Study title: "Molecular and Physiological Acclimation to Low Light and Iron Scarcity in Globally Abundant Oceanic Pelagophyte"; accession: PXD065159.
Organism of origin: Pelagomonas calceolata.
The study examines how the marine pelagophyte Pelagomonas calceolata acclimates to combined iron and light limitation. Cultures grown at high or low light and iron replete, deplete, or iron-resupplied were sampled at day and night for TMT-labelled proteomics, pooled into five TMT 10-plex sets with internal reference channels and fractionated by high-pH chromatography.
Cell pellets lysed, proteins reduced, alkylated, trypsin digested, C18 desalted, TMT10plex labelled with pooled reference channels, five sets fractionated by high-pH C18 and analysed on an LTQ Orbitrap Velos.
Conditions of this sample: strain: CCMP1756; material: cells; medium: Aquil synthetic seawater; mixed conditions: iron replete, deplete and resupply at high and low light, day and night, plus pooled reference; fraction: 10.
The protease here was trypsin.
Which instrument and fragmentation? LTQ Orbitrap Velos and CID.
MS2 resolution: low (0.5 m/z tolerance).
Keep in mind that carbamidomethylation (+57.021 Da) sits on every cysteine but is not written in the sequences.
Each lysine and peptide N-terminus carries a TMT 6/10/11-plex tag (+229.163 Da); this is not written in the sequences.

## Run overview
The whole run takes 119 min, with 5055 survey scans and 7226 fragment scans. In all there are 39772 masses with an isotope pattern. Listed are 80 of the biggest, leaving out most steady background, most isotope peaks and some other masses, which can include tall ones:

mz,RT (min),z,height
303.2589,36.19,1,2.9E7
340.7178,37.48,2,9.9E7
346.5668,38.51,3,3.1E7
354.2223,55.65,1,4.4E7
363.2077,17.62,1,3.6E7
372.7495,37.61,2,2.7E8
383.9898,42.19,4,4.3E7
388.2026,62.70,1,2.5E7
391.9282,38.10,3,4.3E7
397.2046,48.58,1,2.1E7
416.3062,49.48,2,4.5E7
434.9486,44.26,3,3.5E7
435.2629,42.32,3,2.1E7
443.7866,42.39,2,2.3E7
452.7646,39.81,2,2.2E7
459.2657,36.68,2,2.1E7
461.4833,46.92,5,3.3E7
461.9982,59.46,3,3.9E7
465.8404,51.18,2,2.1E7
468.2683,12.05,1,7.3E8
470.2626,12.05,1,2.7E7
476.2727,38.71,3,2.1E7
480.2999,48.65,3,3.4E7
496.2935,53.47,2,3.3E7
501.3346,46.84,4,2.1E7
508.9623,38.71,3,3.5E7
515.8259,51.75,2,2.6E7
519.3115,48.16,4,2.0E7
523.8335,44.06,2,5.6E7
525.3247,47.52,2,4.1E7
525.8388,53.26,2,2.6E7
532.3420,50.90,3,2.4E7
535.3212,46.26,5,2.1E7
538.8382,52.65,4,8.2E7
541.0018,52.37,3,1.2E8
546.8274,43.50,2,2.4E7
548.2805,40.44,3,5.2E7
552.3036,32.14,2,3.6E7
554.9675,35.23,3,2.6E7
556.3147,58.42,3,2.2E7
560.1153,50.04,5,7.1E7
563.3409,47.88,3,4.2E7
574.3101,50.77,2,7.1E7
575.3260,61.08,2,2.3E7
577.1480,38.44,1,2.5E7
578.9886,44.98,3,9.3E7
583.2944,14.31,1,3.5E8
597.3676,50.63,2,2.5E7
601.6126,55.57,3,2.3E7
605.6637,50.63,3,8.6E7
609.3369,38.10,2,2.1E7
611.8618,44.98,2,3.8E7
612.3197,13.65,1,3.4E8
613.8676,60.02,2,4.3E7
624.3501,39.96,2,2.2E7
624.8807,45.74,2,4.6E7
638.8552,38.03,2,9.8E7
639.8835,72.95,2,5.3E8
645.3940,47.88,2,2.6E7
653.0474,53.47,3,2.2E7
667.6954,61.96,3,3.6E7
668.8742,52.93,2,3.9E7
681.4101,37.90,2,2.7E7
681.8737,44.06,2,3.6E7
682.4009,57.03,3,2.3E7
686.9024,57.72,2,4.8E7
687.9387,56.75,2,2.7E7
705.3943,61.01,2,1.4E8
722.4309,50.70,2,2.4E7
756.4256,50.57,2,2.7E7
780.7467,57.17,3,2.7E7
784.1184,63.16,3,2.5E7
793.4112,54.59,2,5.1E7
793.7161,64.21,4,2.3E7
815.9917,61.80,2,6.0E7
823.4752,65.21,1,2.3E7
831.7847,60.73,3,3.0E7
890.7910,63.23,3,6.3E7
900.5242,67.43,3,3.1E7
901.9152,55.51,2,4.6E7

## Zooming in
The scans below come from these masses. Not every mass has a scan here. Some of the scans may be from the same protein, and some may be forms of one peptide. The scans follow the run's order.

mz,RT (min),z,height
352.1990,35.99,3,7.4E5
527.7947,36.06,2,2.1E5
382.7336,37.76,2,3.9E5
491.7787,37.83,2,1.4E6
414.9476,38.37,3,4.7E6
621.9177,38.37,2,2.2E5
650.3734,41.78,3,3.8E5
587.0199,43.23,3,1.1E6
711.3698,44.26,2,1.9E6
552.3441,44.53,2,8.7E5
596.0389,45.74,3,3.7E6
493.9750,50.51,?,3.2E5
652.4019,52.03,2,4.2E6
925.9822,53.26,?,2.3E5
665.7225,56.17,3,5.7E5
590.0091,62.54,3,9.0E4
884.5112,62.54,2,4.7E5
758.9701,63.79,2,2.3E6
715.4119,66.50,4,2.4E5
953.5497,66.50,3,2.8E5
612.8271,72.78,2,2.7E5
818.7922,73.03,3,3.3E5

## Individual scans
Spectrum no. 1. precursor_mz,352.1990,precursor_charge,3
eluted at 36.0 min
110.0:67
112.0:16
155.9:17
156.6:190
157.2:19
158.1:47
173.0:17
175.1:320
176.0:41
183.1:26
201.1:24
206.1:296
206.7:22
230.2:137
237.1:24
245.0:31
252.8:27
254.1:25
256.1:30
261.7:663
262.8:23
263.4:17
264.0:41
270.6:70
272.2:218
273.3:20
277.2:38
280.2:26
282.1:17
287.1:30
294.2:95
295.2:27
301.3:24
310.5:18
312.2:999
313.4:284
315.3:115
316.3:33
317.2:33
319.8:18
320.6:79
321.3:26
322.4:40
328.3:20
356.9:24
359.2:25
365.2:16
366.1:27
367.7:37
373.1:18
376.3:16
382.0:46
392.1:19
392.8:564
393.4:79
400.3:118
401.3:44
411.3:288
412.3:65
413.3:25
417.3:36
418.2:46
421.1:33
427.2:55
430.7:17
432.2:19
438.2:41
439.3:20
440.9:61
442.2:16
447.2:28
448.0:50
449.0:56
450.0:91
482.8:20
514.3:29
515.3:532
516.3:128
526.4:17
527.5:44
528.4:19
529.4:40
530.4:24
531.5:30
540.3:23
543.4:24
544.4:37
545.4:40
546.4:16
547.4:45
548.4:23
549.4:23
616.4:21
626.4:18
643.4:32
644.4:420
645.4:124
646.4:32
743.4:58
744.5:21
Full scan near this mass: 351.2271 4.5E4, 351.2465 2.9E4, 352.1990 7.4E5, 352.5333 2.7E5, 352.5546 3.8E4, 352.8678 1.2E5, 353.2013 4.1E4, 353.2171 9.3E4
Assigned peaks:
mz,ion
175.1,y1
312.2,y2
156.6,y2++
411.3,y3
206.1,y3++
540.3,y4
400.3,b2
515.3,b3
644.4,b4
743.4,b5
294.2,y2-H2O
261.7,y4-H2O++
315.3,a1
110.0,Imm-H
401.3,b2 isotope
412.3,y3 isotope
516.3,b3 isotope
645.4,b4 isotope
744.5,b5 isotope
Peptide matches:
1. LGDEVHR (confidence 99%)

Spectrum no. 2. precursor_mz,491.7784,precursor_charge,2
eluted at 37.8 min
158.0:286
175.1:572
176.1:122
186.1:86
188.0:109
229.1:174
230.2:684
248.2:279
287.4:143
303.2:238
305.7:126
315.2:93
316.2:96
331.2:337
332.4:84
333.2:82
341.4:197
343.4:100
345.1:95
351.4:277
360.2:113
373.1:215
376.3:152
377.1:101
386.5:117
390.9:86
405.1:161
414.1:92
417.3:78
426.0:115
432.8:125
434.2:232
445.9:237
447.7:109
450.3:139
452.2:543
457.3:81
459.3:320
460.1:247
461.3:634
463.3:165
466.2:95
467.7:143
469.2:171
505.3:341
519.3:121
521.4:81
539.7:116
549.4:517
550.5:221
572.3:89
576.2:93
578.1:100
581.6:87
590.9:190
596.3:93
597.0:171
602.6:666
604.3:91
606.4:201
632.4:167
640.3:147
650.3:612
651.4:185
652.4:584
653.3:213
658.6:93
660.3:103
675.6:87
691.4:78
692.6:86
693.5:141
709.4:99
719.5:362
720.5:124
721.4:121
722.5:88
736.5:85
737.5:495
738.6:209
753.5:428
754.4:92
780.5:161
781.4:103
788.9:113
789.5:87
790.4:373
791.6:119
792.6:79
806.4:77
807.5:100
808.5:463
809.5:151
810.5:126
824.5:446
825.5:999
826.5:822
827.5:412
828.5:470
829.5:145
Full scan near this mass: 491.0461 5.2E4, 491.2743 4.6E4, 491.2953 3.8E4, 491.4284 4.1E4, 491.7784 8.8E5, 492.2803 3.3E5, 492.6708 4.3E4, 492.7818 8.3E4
Assigned peaks:
mz,ion
175.1,y1
333.2,y3
434.2,y4
505.3,y5
652.4,y6
331.2,b1
549.4,b3
650.3,b4
737.5,b5
808.5,b6
315.2,y3-H2O
316.2,y3-NH3
417.3,y4-NH3
632.4,b4-H2O
719.5,b5-H2O
790.4,b6-H2O
303.2,a1
450.3,a2
521.4,a3
550.5,b3 isotope
651.4,b4 isotope
653.3,y6 isotope
720.5,b5-H2O isotope
738.6,b5 isotope
791.6,b6-H2O isotope
809.5,b6 isotope
Peptide matches:
1. TFATSAR (confidence 95%)

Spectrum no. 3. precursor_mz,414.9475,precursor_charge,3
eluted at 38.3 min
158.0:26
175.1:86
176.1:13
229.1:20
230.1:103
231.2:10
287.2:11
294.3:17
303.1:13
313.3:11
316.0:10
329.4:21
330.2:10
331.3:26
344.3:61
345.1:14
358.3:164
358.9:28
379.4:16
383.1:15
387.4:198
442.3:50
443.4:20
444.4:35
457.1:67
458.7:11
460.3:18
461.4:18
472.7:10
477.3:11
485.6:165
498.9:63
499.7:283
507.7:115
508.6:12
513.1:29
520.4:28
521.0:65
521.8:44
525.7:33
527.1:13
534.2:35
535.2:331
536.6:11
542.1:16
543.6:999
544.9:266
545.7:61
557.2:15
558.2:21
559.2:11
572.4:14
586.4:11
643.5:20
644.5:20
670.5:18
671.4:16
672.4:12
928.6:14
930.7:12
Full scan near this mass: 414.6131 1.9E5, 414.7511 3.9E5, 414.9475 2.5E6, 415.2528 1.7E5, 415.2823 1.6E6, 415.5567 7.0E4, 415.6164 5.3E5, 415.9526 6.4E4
Assigned peaks:
mz,ion
175.1,y1
442.3,y4
457.1,y6++
331.3,b1
444.4,b2
499.7,b5++
535.2,b6++
158.0,y1-NH3
443.4,y4 isotope
Peptide matches:
1. TLKPVAR (confidence 90%)

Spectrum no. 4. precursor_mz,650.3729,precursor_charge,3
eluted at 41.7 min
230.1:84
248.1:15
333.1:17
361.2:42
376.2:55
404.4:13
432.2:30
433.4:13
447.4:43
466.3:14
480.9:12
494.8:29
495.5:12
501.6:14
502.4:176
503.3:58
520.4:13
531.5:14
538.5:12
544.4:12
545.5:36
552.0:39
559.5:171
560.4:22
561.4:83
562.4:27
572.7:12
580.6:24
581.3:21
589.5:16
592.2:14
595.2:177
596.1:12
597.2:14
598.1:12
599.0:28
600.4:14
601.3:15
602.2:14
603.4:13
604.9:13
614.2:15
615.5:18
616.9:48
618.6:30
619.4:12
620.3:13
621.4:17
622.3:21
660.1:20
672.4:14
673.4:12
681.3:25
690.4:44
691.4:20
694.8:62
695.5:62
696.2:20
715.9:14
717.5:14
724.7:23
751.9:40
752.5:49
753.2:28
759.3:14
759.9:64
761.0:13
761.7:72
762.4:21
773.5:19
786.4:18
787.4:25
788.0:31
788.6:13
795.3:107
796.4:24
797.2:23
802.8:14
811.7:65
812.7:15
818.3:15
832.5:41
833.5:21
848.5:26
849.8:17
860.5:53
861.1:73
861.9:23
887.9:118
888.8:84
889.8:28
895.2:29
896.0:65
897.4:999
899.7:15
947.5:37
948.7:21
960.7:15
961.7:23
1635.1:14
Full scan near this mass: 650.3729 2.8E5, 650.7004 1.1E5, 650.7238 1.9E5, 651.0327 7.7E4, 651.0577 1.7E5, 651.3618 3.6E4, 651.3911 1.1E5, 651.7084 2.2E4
Assigned peaks:
mz,ion
376.2,y1
447.4,y2
561.4,y3
690.4,y4
832.5,y6
961.7,y7
660.1,y8++
795.3,y11++
361.2,b1
432.2,b2
494.8,b5++
559.5,b6++
595.2,b7++
751.9,b10++
787.4,b11++
562.4,y3 isotope
691.4,y4 isotope
833.5,y6 isotope
Peptide matches:
1. MAAQKEAAENAK (confidence 99%)

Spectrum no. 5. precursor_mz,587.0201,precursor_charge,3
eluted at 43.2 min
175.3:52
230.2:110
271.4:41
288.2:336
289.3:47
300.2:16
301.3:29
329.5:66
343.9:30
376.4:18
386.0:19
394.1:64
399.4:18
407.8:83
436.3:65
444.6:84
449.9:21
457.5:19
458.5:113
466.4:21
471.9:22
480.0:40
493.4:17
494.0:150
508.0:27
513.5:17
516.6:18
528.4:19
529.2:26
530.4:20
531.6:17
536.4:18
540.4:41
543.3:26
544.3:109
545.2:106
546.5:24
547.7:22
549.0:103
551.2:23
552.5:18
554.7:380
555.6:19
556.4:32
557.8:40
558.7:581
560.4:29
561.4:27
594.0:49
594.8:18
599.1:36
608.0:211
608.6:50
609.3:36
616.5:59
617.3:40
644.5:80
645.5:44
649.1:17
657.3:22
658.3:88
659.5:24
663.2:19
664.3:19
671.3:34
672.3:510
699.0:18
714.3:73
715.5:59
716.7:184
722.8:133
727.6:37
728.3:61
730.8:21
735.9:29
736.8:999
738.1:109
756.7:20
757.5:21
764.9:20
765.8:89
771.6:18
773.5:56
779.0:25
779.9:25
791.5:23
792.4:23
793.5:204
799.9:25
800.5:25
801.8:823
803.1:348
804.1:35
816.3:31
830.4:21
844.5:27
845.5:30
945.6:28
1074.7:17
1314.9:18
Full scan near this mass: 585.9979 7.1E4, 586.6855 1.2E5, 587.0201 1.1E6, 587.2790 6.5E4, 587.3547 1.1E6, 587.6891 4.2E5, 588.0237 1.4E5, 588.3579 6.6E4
Assigned peaks:
mz,ion
175.3,y1
288.2,y2
644.5,y5
773.5,y6
844.5,y7
945.6,y8
407.8,b3++
458.5,b4++
494.0,b5++
558.7,b6++
608.0,b7++
672.3,b8++
736.8,b9++
301.3,a1
645.5,y5 isotope
Peptide matches:
1. VKQTAEVQELR (confidence 99%)

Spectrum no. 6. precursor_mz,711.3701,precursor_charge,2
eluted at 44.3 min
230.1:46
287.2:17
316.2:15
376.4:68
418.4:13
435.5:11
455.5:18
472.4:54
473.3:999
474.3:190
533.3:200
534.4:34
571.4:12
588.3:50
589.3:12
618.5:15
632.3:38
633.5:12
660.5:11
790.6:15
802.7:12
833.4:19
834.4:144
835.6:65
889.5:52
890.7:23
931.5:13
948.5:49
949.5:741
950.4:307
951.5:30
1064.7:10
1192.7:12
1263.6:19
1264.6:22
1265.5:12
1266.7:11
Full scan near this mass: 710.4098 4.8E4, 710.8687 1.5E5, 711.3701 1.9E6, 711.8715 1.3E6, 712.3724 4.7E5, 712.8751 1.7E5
Assigned peaks:
mz,ion
376.4,y1
473.3,y2
588.3,y3
889.5,y6
287.2,b1
533.3,b3
632.3,b4
834.4,b6
949.5,b7
474.3,y2 isotope
534.4,b3 isotope
589.3,y3 isotope
835.6,b6 isotope
890.7,y6 isotope
950.4,b7 isotope
Peptide matches:
1. GMDVSDDPK (confidence 99%)

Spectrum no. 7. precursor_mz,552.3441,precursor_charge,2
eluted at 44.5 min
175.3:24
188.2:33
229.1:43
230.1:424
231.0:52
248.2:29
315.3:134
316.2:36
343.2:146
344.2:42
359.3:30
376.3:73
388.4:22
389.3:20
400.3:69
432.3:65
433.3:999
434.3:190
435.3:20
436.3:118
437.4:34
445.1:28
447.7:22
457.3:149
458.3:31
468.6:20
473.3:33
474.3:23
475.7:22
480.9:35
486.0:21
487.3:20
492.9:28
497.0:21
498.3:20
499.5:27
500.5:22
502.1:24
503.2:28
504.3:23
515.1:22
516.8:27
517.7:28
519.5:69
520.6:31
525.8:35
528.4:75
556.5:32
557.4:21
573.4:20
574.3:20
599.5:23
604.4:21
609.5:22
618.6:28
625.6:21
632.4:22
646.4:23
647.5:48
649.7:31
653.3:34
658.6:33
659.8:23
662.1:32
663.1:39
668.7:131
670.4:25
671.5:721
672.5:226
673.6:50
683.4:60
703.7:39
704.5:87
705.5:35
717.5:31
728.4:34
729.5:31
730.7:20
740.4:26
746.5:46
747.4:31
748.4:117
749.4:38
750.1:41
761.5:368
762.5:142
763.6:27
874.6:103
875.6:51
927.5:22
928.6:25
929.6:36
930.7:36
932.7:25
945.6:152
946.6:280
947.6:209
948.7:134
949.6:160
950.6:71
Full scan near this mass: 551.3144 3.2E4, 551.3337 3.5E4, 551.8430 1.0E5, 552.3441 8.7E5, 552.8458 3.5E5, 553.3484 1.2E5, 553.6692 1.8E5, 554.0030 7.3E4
Assigned peaks:
mz,ion
376.3,y1
433.3,y2
647.5,y4
704.5,y5
761.5,y6
343.2,b1
400.3,b2
457.3,b3
556.5,b4
671.5,b5
728.4,b6
359.3,y1-NH3
653.3,b5-H2O
315.3,a1
434.3,y2 isotope
458.3,b3 isotope
672.5,b5 isotope
705.5,y5 isotope
762.5,y6 isotope
Peptide matches:
1. IGGVDGK (confidence 98%)

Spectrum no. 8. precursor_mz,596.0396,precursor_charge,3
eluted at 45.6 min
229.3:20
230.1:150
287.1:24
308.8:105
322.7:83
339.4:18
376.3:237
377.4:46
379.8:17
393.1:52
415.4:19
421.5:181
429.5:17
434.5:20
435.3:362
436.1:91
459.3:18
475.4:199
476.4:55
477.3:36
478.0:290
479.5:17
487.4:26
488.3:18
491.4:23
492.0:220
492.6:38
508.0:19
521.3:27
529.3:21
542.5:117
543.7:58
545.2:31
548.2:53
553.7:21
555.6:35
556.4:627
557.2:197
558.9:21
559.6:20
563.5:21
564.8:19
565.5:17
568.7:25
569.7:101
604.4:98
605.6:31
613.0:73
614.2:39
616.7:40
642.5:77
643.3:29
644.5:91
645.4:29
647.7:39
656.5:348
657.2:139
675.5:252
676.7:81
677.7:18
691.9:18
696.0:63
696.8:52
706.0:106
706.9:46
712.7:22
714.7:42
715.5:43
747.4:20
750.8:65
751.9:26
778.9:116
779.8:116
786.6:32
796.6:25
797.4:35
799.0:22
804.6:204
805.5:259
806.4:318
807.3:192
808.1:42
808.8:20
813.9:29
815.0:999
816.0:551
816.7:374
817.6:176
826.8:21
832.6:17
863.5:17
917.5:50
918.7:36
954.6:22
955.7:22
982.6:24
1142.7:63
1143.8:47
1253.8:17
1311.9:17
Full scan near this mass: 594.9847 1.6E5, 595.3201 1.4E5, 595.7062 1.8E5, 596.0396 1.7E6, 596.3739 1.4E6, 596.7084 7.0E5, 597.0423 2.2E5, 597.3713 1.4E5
Assigned peaks:
mz,ion
376.3,y1
475.4,y2
604.4,y3
675.5,y4
804.6,y5
917.5,y6
1142.7,y8
287.1,b1
644.5,b2
322.7,b2++
435.3,b4++
982.6,b5
492.0,b5++
556.4,b6++
656.5,b8++
706.0,b9++
377.4,y1 isotope
476.4,y2 isotope
605.6,y3 isotope
645.4,b2 isotope
676.7,y4 isotope
918.7,y6 isotope
1143.8,y8 isotope
Peptide matches:
1. GKPQIEAEVK (confidence 99%)

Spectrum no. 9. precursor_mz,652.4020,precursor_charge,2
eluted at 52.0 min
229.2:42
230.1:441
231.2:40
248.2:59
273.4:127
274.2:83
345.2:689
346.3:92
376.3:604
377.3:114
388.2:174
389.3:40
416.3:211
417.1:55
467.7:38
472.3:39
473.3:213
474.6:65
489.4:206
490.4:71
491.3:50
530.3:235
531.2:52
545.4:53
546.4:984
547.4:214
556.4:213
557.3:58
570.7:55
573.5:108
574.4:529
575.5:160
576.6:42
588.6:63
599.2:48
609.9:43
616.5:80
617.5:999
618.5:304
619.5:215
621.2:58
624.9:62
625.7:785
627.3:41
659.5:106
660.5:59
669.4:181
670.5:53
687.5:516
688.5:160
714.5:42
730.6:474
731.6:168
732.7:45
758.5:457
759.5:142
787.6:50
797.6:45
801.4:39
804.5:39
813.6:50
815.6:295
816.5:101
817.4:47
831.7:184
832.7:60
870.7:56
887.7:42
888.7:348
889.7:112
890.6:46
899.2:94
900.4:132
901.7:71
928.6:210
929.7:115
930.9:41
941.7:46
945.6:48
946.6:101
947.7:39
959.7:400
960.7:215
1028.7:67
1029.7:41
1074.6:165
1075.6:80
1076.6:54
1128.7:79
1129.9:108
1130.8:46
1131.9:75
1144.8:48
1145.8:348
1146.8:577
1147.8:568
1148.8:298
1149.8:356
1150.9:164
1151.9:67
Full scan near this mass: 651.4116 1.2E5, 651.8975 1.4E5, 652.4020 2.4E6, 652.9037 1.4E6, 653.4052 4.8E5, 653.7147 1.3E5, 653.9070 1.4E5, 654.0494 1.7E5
Assigned peaks:
mz,ion
376.3,y1
489.4,y2
546.4,y3
617.5,y4
730.6,y5
831.7,y6
888.7,y7
959.7,y8
345.2,b1
416.3,b2
473.3,b3
574.4,b4
687.5,b5
758.5,b6
815.6,b7
928.6,b8
813.6,y6-H2O
870.7,y7-H2O
941.7,y8-H2O
556.4,b4-H2O
669.4,b5-H2O
388.2,a2
659.5,a5
377.3,y1 isotope
417.1,b2 isotope
490.4,y2 isotope
547.4,y3 isotope
557.3,b4-H2O isotope
575.5,b4 isotope
618.5,y4 isotope
670.5,b5-H2O isotope
688.5,b5 isotope
731.6,y5 isotope
759.5,b6 isotope
816.5,b7 isotope
832.7,y6 isotope
889.7,y7 isotope
929.7,b8 isotope
960.7,y8 isotope
Peptide matches:
1. DAGTIAGLK (confidence 99%)

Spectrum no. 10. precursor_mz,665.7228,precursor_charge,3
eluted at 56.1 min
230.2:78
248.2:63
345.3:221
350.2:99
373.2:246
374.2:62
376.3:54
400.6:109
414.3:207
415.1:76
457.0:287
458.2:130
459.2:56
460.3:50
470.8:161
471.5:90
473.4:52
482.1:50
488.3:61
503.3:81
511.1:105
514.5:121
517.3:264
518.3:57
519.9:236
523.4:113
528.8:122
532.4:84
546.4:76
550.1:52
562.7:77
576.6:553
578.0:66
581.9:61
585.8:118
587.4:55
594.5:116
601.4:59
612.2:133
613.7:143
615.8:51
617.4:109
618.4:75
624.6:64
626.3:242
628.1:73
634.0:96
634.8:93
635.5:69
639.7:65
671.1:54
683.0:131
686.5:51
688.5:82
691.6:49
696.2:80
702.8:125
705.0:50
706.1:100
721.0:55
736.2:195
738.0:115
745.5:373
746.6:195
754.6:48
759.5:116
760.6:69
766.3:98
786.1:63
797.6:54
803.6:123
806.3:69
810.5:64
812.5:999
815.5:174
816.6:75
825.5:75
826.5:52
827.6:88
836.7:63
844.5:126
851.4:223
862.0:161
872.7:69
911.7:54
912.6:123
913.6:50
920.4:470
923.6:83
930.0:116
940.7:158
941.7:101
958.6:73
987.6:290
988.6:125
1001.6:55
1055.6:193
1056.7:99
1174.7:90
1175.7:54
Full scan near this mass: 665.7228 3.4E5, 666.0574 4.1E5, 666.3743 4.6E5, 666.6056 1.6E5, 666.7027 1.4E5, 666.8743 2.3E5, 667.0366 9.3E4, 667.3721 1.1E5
Assigned peaks:
mz,ion
373.2,y3
488.3,y4
587.4,y5
688.5,y6
745.5,y7
844.5,y8
958.6,y9
1055.6,y10
528.8,y10++
350.2,b4++
827.6,b5
940.7,b6
576.6,b8++
754.6,b12++
810.5,b5-NH3
923.6,b6-NH3
912.6,a6
470.8,b6++ or y9-H2O++
374.2,y3 isotope
746.6,y7 isotope
941.7,b6 isotope
1056.7,y10 isotope
Peptide matches:
1. ARLEQLPNVGTVDVVR (confidence 99%)

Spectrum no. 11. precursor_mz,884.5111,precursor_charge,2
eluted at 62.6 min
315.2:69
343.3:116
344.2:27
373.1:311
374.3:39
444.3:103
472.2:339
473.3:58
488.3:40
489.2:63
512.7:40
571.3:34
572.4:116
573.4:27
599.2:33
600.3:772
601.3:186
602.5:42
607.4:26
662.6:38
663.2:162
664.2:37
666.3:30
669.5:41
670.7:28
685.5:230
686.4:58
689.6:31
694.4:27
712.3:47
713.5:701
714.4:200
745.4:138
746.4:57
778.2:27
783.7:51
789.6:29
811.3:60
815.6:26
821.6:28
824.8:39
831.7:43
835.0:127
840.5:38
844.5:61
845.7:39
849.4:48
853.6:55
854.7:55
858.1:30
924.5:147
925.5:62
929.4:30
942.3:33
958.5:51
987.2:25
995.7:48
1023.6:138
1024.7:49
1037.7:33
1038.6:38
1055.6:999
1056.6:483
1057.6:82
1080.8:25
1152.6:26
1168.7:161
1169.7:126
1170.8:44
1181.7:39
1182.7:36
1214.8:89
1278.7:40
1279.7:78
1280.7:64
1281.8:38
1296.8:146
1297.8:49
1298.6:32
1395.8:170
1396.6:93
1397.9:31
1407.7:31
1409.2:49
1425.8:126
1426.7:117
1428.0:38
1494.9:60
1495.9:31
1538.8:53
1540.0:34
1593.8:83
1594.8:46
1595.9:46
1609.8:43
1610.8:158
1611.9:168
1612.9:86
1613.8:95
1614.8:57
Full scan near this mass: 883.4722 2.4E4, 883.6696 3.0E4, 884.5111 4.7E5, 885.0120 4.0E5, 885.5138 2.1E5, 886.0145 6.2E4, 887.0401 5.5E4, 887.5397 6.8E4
Against scan 10, the neutral mass is about 227.14 Da lighter. Shared peaks include that scan's y3, y4, y7, y8, y9 and y10. Shifted by that mass: scan 10's b5 to 600.3 (b3 here), b6 to 713.5 (b4 here).
Assigned peaks:
mz,ion
373.1,y3
488.3,y4
745.4,y7
844.5,y8
958.5,y9
1055.6,y10
1168.7,y11
1296.8,y12
1425.8,y13
343.3,b1
472.2,b2
600.3,b3
713.5,b4
924.5,b6
1023.6,b7
1181.7,b9
1395.8,b11
1494.9,b12
1593.8,b13
1038.6,y10-NH3
1278.7,y12-H2O
1279.7,y12-NH3
1407.7,y13-H2O
315.2,a1
444.3,a2
572.4,a3
685.5,a4
374.3,y3 isotope
473.3,b2 isotope
601.3,b3 isotope
714.4,b4 isotope
746.4,y7 isotope
845.7,y8 isotope
925.5,b6 isotope
1024.7,b7 isotope
1056.6,y10 isotope
1169.7,y11 isotope
1182.7,b9 isotope
1297.8,y12 isotope
1396.6,b11 isotope
1426.7,y13 isotope
1495.9,b12 isotope
1594.8,b13 isotope
Peptide matches:
1. LEQLPNVGTVDVVR (confidence 99%)

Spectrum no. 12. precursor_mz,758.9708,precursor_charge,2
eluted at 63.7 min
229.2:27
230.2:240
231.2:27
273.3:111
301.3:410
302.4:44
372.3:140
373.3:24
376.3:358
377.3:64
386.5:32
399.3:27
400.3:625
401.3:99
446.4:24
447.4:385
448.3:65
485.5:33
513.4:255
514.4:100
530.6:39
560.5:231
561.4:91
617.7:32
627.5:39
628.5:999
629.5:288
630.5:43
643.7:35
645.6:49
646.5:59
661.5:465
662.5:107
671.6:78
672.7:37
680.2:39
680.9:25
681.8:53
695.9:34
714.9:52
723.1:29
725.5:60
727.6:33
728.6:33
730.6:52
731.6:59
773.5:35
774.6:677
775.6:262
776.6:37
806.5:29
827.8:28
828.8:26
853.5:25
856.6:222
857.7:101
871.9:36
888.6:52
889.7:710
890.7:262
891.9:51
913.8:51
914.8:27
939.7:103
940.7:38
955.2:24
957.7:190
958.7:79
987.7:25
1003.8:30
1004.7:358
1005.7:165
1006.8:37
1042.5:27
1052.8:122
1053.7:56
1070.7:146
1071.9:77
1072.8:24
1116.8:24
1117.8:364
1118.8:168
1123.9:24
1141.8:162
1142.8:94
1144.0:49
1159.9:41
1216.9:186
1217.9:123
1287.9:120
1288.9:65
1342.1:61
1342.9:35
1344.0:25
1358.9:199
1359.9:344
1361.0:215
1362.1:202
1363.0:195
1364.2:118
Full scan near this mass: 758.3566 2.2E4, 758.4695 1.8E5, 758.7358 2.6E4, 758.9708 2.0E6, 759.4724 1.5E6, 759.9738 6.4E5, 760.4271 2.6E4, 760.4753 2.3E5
Assigned peaks:
mz,ion
376.3,y1
447.4,y2
560.5,y3
661.5,y4
774.6,y5
889.7,y6
1004.7,y7
1117.8,y8
1216.9,y9
301.3,b1
400.3,b2
513.4,b3
628.5,b4
856.6,b6
957.7,b7
1070.7,b8
1141.8,b9
987.7,y7-NH3
725.5,b5-H2O
939.7,b7-H2O
1052.8,b8-H2O
273.3,a1
372.3,a2
485.5,a3
377.3,y1 isotope
401.3,b2 isotope
448.3,y2 isotope
514.4,b3 isotope
561.4,y3 isotope
629.5,b4 isotope
662.5,y4 isotope
775.6,y5 isotope
857.7,b6 isotope
890.7,y6 isotope
940.7,b7-H2O isotope
958.7,b7 isotope
1005.7,y7 isotope
1053.7,b8-H2O isotope
1071.9,b8 isotope
1118.8,y8 isotope
1142.8,b9 isotope
1217.9,y9 isotope
Peptide matches:
1. AVIDDITLAK (confidence 99%)

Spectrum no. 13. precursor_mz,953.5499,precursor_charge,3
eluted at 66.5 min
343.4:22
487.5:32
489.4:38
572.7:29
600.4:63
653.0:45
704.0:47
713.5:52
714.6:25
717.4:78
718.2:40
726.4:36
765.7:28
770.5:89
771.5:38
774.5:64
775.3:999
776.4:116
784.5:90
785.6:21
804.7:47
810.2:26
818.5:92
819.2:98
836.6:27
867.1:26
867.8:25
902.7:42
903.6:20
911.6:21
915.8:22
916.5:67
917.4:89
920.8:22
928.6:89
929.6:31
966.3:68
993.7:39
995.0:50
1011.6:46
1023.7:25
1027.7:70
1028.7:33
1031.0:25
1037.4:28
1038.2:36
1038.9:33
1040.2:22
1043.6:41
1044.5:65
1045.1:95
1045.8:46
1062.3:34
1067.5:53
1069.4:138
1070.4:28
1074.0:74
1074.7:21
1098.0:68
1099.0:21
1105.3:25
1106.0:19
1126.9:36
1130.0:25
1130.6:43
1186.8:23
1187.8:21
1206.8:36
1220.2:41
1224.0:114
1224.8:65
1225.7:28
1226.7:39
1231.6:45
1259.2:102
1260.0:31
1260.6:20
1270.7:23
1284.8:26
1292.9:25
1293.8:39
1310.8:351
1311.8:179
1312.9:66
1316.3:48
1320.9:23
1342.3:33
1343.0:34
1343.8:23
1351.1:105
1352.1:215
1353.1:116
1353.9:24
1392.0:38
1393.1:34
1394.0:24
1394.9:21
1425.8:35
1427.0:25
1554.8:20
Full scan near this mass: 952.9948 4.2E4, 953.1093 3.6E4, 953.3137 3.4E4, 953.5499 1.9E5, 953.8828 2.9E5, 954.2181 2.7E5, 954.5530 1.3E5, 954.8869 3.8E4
Assigned peaks:
mz,ion
770.5,y7
928.6,y9
1027.7,y10
1126.9,y11
1224.0,y12
1310.8,y13
1425.8,y14
1554.8,y15
1038.2,y17++
1186.8,y20++
1259.2,y22++
343.4,b1
487.5,b3
600.4,b4
784.5,b6
775.3,b10++
818.5,b11++
867.1,b12++
1045.1,b16++
771.5,y7 isotope
785.6,b6 isotope
1028.7,y10 isotope
1311.8,y13 isotope
1427.0,y14 isotope
Peptide matches:
1. LGSLLAYKEDSPVVGTPQASLVR (confidence 99%)

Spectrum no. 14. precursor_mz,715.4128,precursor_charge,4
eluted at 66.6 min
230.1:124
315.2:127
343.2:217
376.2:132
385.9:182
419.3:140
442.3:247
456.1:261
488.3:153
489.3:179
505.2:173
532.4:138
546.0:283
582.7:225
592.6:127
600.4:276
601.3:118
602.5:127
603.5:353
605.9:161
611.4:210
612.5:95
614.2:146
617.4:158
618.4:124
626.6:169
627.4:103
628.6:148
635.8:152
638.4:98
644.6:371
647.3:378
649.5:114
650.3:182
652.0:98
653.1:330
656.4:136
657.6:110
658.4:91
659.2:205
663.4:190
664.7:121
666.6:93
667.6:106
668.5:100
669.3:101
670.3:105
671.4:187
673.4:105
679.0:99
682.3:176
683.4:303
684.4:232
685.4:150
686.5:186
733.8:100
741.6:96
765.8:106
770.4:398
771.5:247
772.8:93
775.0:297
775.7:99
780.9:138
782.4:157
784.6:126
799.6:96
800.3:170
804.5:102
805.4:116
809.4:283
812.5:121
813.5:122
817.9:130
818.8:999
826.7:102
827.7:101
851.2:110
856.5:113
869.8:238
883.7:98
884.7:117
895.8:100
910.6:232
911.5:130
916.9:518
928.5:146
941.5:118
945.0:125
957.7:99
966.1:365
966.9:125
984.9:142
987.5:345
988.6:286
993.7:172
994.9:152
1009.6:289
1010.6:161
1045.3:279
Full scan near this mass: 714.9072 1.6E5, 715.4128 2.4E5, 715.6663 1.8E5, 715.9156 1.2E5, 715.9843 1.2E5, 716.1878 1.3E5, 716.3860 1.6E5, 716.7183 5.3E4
The same neutral mass as scan 13, in a different charge state and at about the same time. The peaks in common include that scan's b1, b4, b6, b11++, b16++, y7 and y9.
Assigned peaks:
mz,ion
673.4,y6
770.4,y7
928.5,y9
343.2,b1
600.4,b4
784.6,b6
653.1,b8++
818.8,b11++
916.9,b13++
966.1,b14++
1045.3,b16++
603.5,y12-H2O++
601.3,b4 isotope
771.5,y7 isotope
Peptide matches:
1. LGSLLAYKEDSPVVGTPQASLVR (confidence 99%)

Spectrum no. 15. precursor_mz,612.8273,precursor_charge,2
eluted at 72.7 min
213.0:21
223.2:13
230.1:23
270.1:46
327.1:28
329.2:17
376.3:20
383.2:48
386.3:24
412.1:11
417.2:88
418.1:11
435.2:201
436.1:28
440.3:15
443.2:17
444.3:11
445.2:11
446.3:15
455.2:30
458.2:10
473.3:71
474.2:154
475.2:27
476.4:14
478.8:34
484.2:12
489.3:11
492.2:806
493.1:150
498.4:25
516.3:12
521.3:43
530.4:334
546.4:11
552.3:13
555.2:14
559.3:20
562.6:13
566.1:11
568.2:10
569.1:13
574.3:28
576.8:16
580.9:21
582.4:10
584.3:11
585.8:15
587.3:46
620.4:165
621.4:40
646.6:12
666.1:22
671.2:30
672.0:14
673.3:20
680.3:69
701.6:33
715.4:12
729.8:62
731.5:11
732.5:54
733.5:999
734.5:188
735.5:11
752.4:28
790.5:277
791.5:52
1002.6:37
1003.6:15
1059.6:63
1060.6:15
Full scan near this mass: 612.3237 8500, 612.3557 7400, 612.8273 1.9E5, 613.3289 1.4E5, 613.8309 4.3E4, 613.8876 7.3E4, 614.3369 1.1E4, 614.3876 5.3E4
Assigned peaks:
mz,ion
435.2,y4
492.2,y5
752.4,y7
386.3,b2
473.3,b3
620.4,b4
733.5,b5
790.5,b6
1002.6,b8
1059.6,b9
417.2,y4-H2O
474.2,y5-H2O
587.3,y6-H2O
455.2,b3-H2O
418.1,y4-H2O isotope
436.1,y4 isotope
475.2,y5-H2O isotope
493.1,y5 isotope
621.4,b4 isotope
734.5,b5 isotope
791.5,b6 isotope
1003.6,b8 isotope
1060.6,b9 isotope
Peptide matches:
1. VGSFIGPDGF (confidence 99%)

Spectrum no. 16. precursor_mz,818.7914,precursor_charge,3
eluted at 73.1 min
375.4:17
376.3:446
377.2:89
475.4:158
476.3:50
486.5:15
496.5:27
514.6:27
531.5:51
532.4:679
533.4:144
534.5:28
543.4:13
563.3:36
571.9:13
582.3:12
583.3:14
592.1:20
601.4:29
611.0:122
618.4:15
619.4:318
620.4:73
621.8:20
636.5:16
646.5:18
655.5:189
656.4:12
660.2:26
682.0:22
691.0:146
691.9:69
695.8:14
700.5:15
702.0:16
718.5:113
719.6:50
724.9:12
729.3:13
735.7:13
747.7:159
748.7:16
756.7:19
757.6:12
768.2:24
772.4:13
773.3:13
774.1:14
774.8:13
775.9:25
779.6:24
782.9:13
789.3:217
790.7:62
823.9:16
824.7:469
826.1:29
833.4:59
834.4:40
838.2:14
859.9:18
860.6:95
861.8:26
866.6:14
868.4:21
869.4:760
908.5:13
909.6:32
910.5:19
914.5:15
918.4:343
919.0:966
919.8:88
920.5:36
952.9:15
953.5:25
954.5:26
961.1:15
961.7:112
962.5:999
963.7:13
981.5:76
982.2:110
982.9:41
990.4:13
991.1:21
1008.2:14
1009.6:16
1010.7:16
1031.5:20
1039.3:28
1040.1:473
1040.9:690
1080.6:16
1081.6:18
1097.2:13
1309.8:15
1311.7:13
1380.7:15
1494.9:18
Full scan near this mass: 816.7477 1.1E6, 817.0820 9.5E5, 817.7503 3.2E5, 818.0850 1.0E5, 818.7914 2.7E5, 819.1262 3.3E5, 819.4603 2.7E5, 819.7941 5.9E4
Assigned peaks:
mz,ion
376.3,y1
475.4,y2
532.4,y3
619.4,y4
718.5,y5
860.6,y7
961.7,y8
824.7,y16++
563.3,b3
660.2,b4
655.5,b11++
691.0,b12++
747.7,b13++
833.4,b15++
869.4,b16++
918.4,b17++
1040.1,b20++
601.4,y4-H2O
611.0,b10-H2O++
682.0,b12-H2O++
909.6,b17-H2O++
377.2,y1 isotope
476.3,y2 isotope
533.4,y3 isotope
620.4,y4 isotope
719.6,y5 isotope
Peptide matches:
1. ADFPFTTATGAALTAAVSGVK (confidence 99%)

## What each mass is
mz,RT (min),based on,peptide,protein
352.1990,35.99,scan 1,LGDEVHR,Calmodulin (A0A8J2SQT3)
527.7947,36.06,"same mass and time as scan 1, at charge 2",LGDEVHR,Calmodulin (A0A8J2SQT3)
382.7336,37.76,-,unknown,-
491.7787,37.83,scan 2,TFATSAR,Calmodulin (A0A8J2SQT3)
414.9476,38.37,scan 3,TLKPVAR,Heat shock protein 70 (A0A7S3ZP57)
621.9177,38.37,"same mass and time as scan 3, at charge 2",TLKPVAR,Heat shock protein 70 (A0A7S3ZP57)
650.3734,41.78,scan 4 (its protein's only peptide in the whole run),MAAQKEAAENAK,Uncharacterized protein (A0A8J2X3H0) (rests on one peptide)
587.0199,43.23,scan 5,VKQTAEVQELR,Calmodulin (A0A8J2SQT3)
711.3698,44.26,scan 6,GMDVSDDPK,Heat shock protein 70 (A0A7S3ZP57)
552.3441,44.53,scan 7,IGGVDGK,Calmodulin (A0A8J2SQT3)
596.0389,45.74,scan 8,GKPQIEAEVK,Heat shock protein 70 (A0A7S3ZP57)
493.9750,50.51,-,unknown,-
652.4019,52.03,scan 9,DAGTIAGLK,Heat shock protein 70 (A0A7S3ZP57)
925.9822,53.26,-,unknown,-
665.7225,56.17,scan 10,ARLEQLPNVGTVDVVR,Calmodulin (A0A8J2SQT3)
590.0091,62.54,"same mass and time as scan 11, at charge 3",LEQLPNVGTVDVVR,Calmodulin (A0A8J2SQT3)
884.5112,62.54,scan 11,LEQLPNVGTVDVVR,Calmodulin (A0A8J2SQT3)
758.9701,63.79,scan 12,AVIDDITLAK,High light inducible protein (A0A7S4A4Z1)
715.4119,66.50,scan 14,LGSLLAYKEDSPVVGTPQASLVR,Calmodulin (A0A8J2SQT3)
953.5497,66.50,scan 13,LGSLLAYKEDSPVVGTPQASLVR,Calmodulin (A0A8J2SQT3)
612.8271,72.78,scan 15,VGSFIGPDGF,High light inducible protein (A0A7S4A4Z1)
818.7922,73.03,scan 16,ADFPFTTATGAALTAAVSGVK,Calmodulin (A0A8J2SQT3)

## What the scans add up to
- Scans 1, 2, 5, 7, 10, 11, 13, 14 and 16: 8 peptides of Calmodulin (PECAL_4P27440, A0A8J2SQT3). These scans cover residues 1278-1293, 3034-3054, 4678-4688, 7957-7963, 8697-8703, 10954-10960 and 15281-15303 of its 18757 residues.
- Scans 3, 6, 8 and 9: 4 peptides of Heat shock protein 70 (PCAL00307_LOCUS4927, A0A7S3ZP57). These scans cover residues 142-151, 203-211, 296-304 and 359-365 of its 685 residues.
- Scans 12 and 15: 2 peptides of High light inducible protein (PCAL00307_LOCUS19234, A0A7S4A4Z1). These scans cover residues 53-62 and 131-140 of its 140 residues.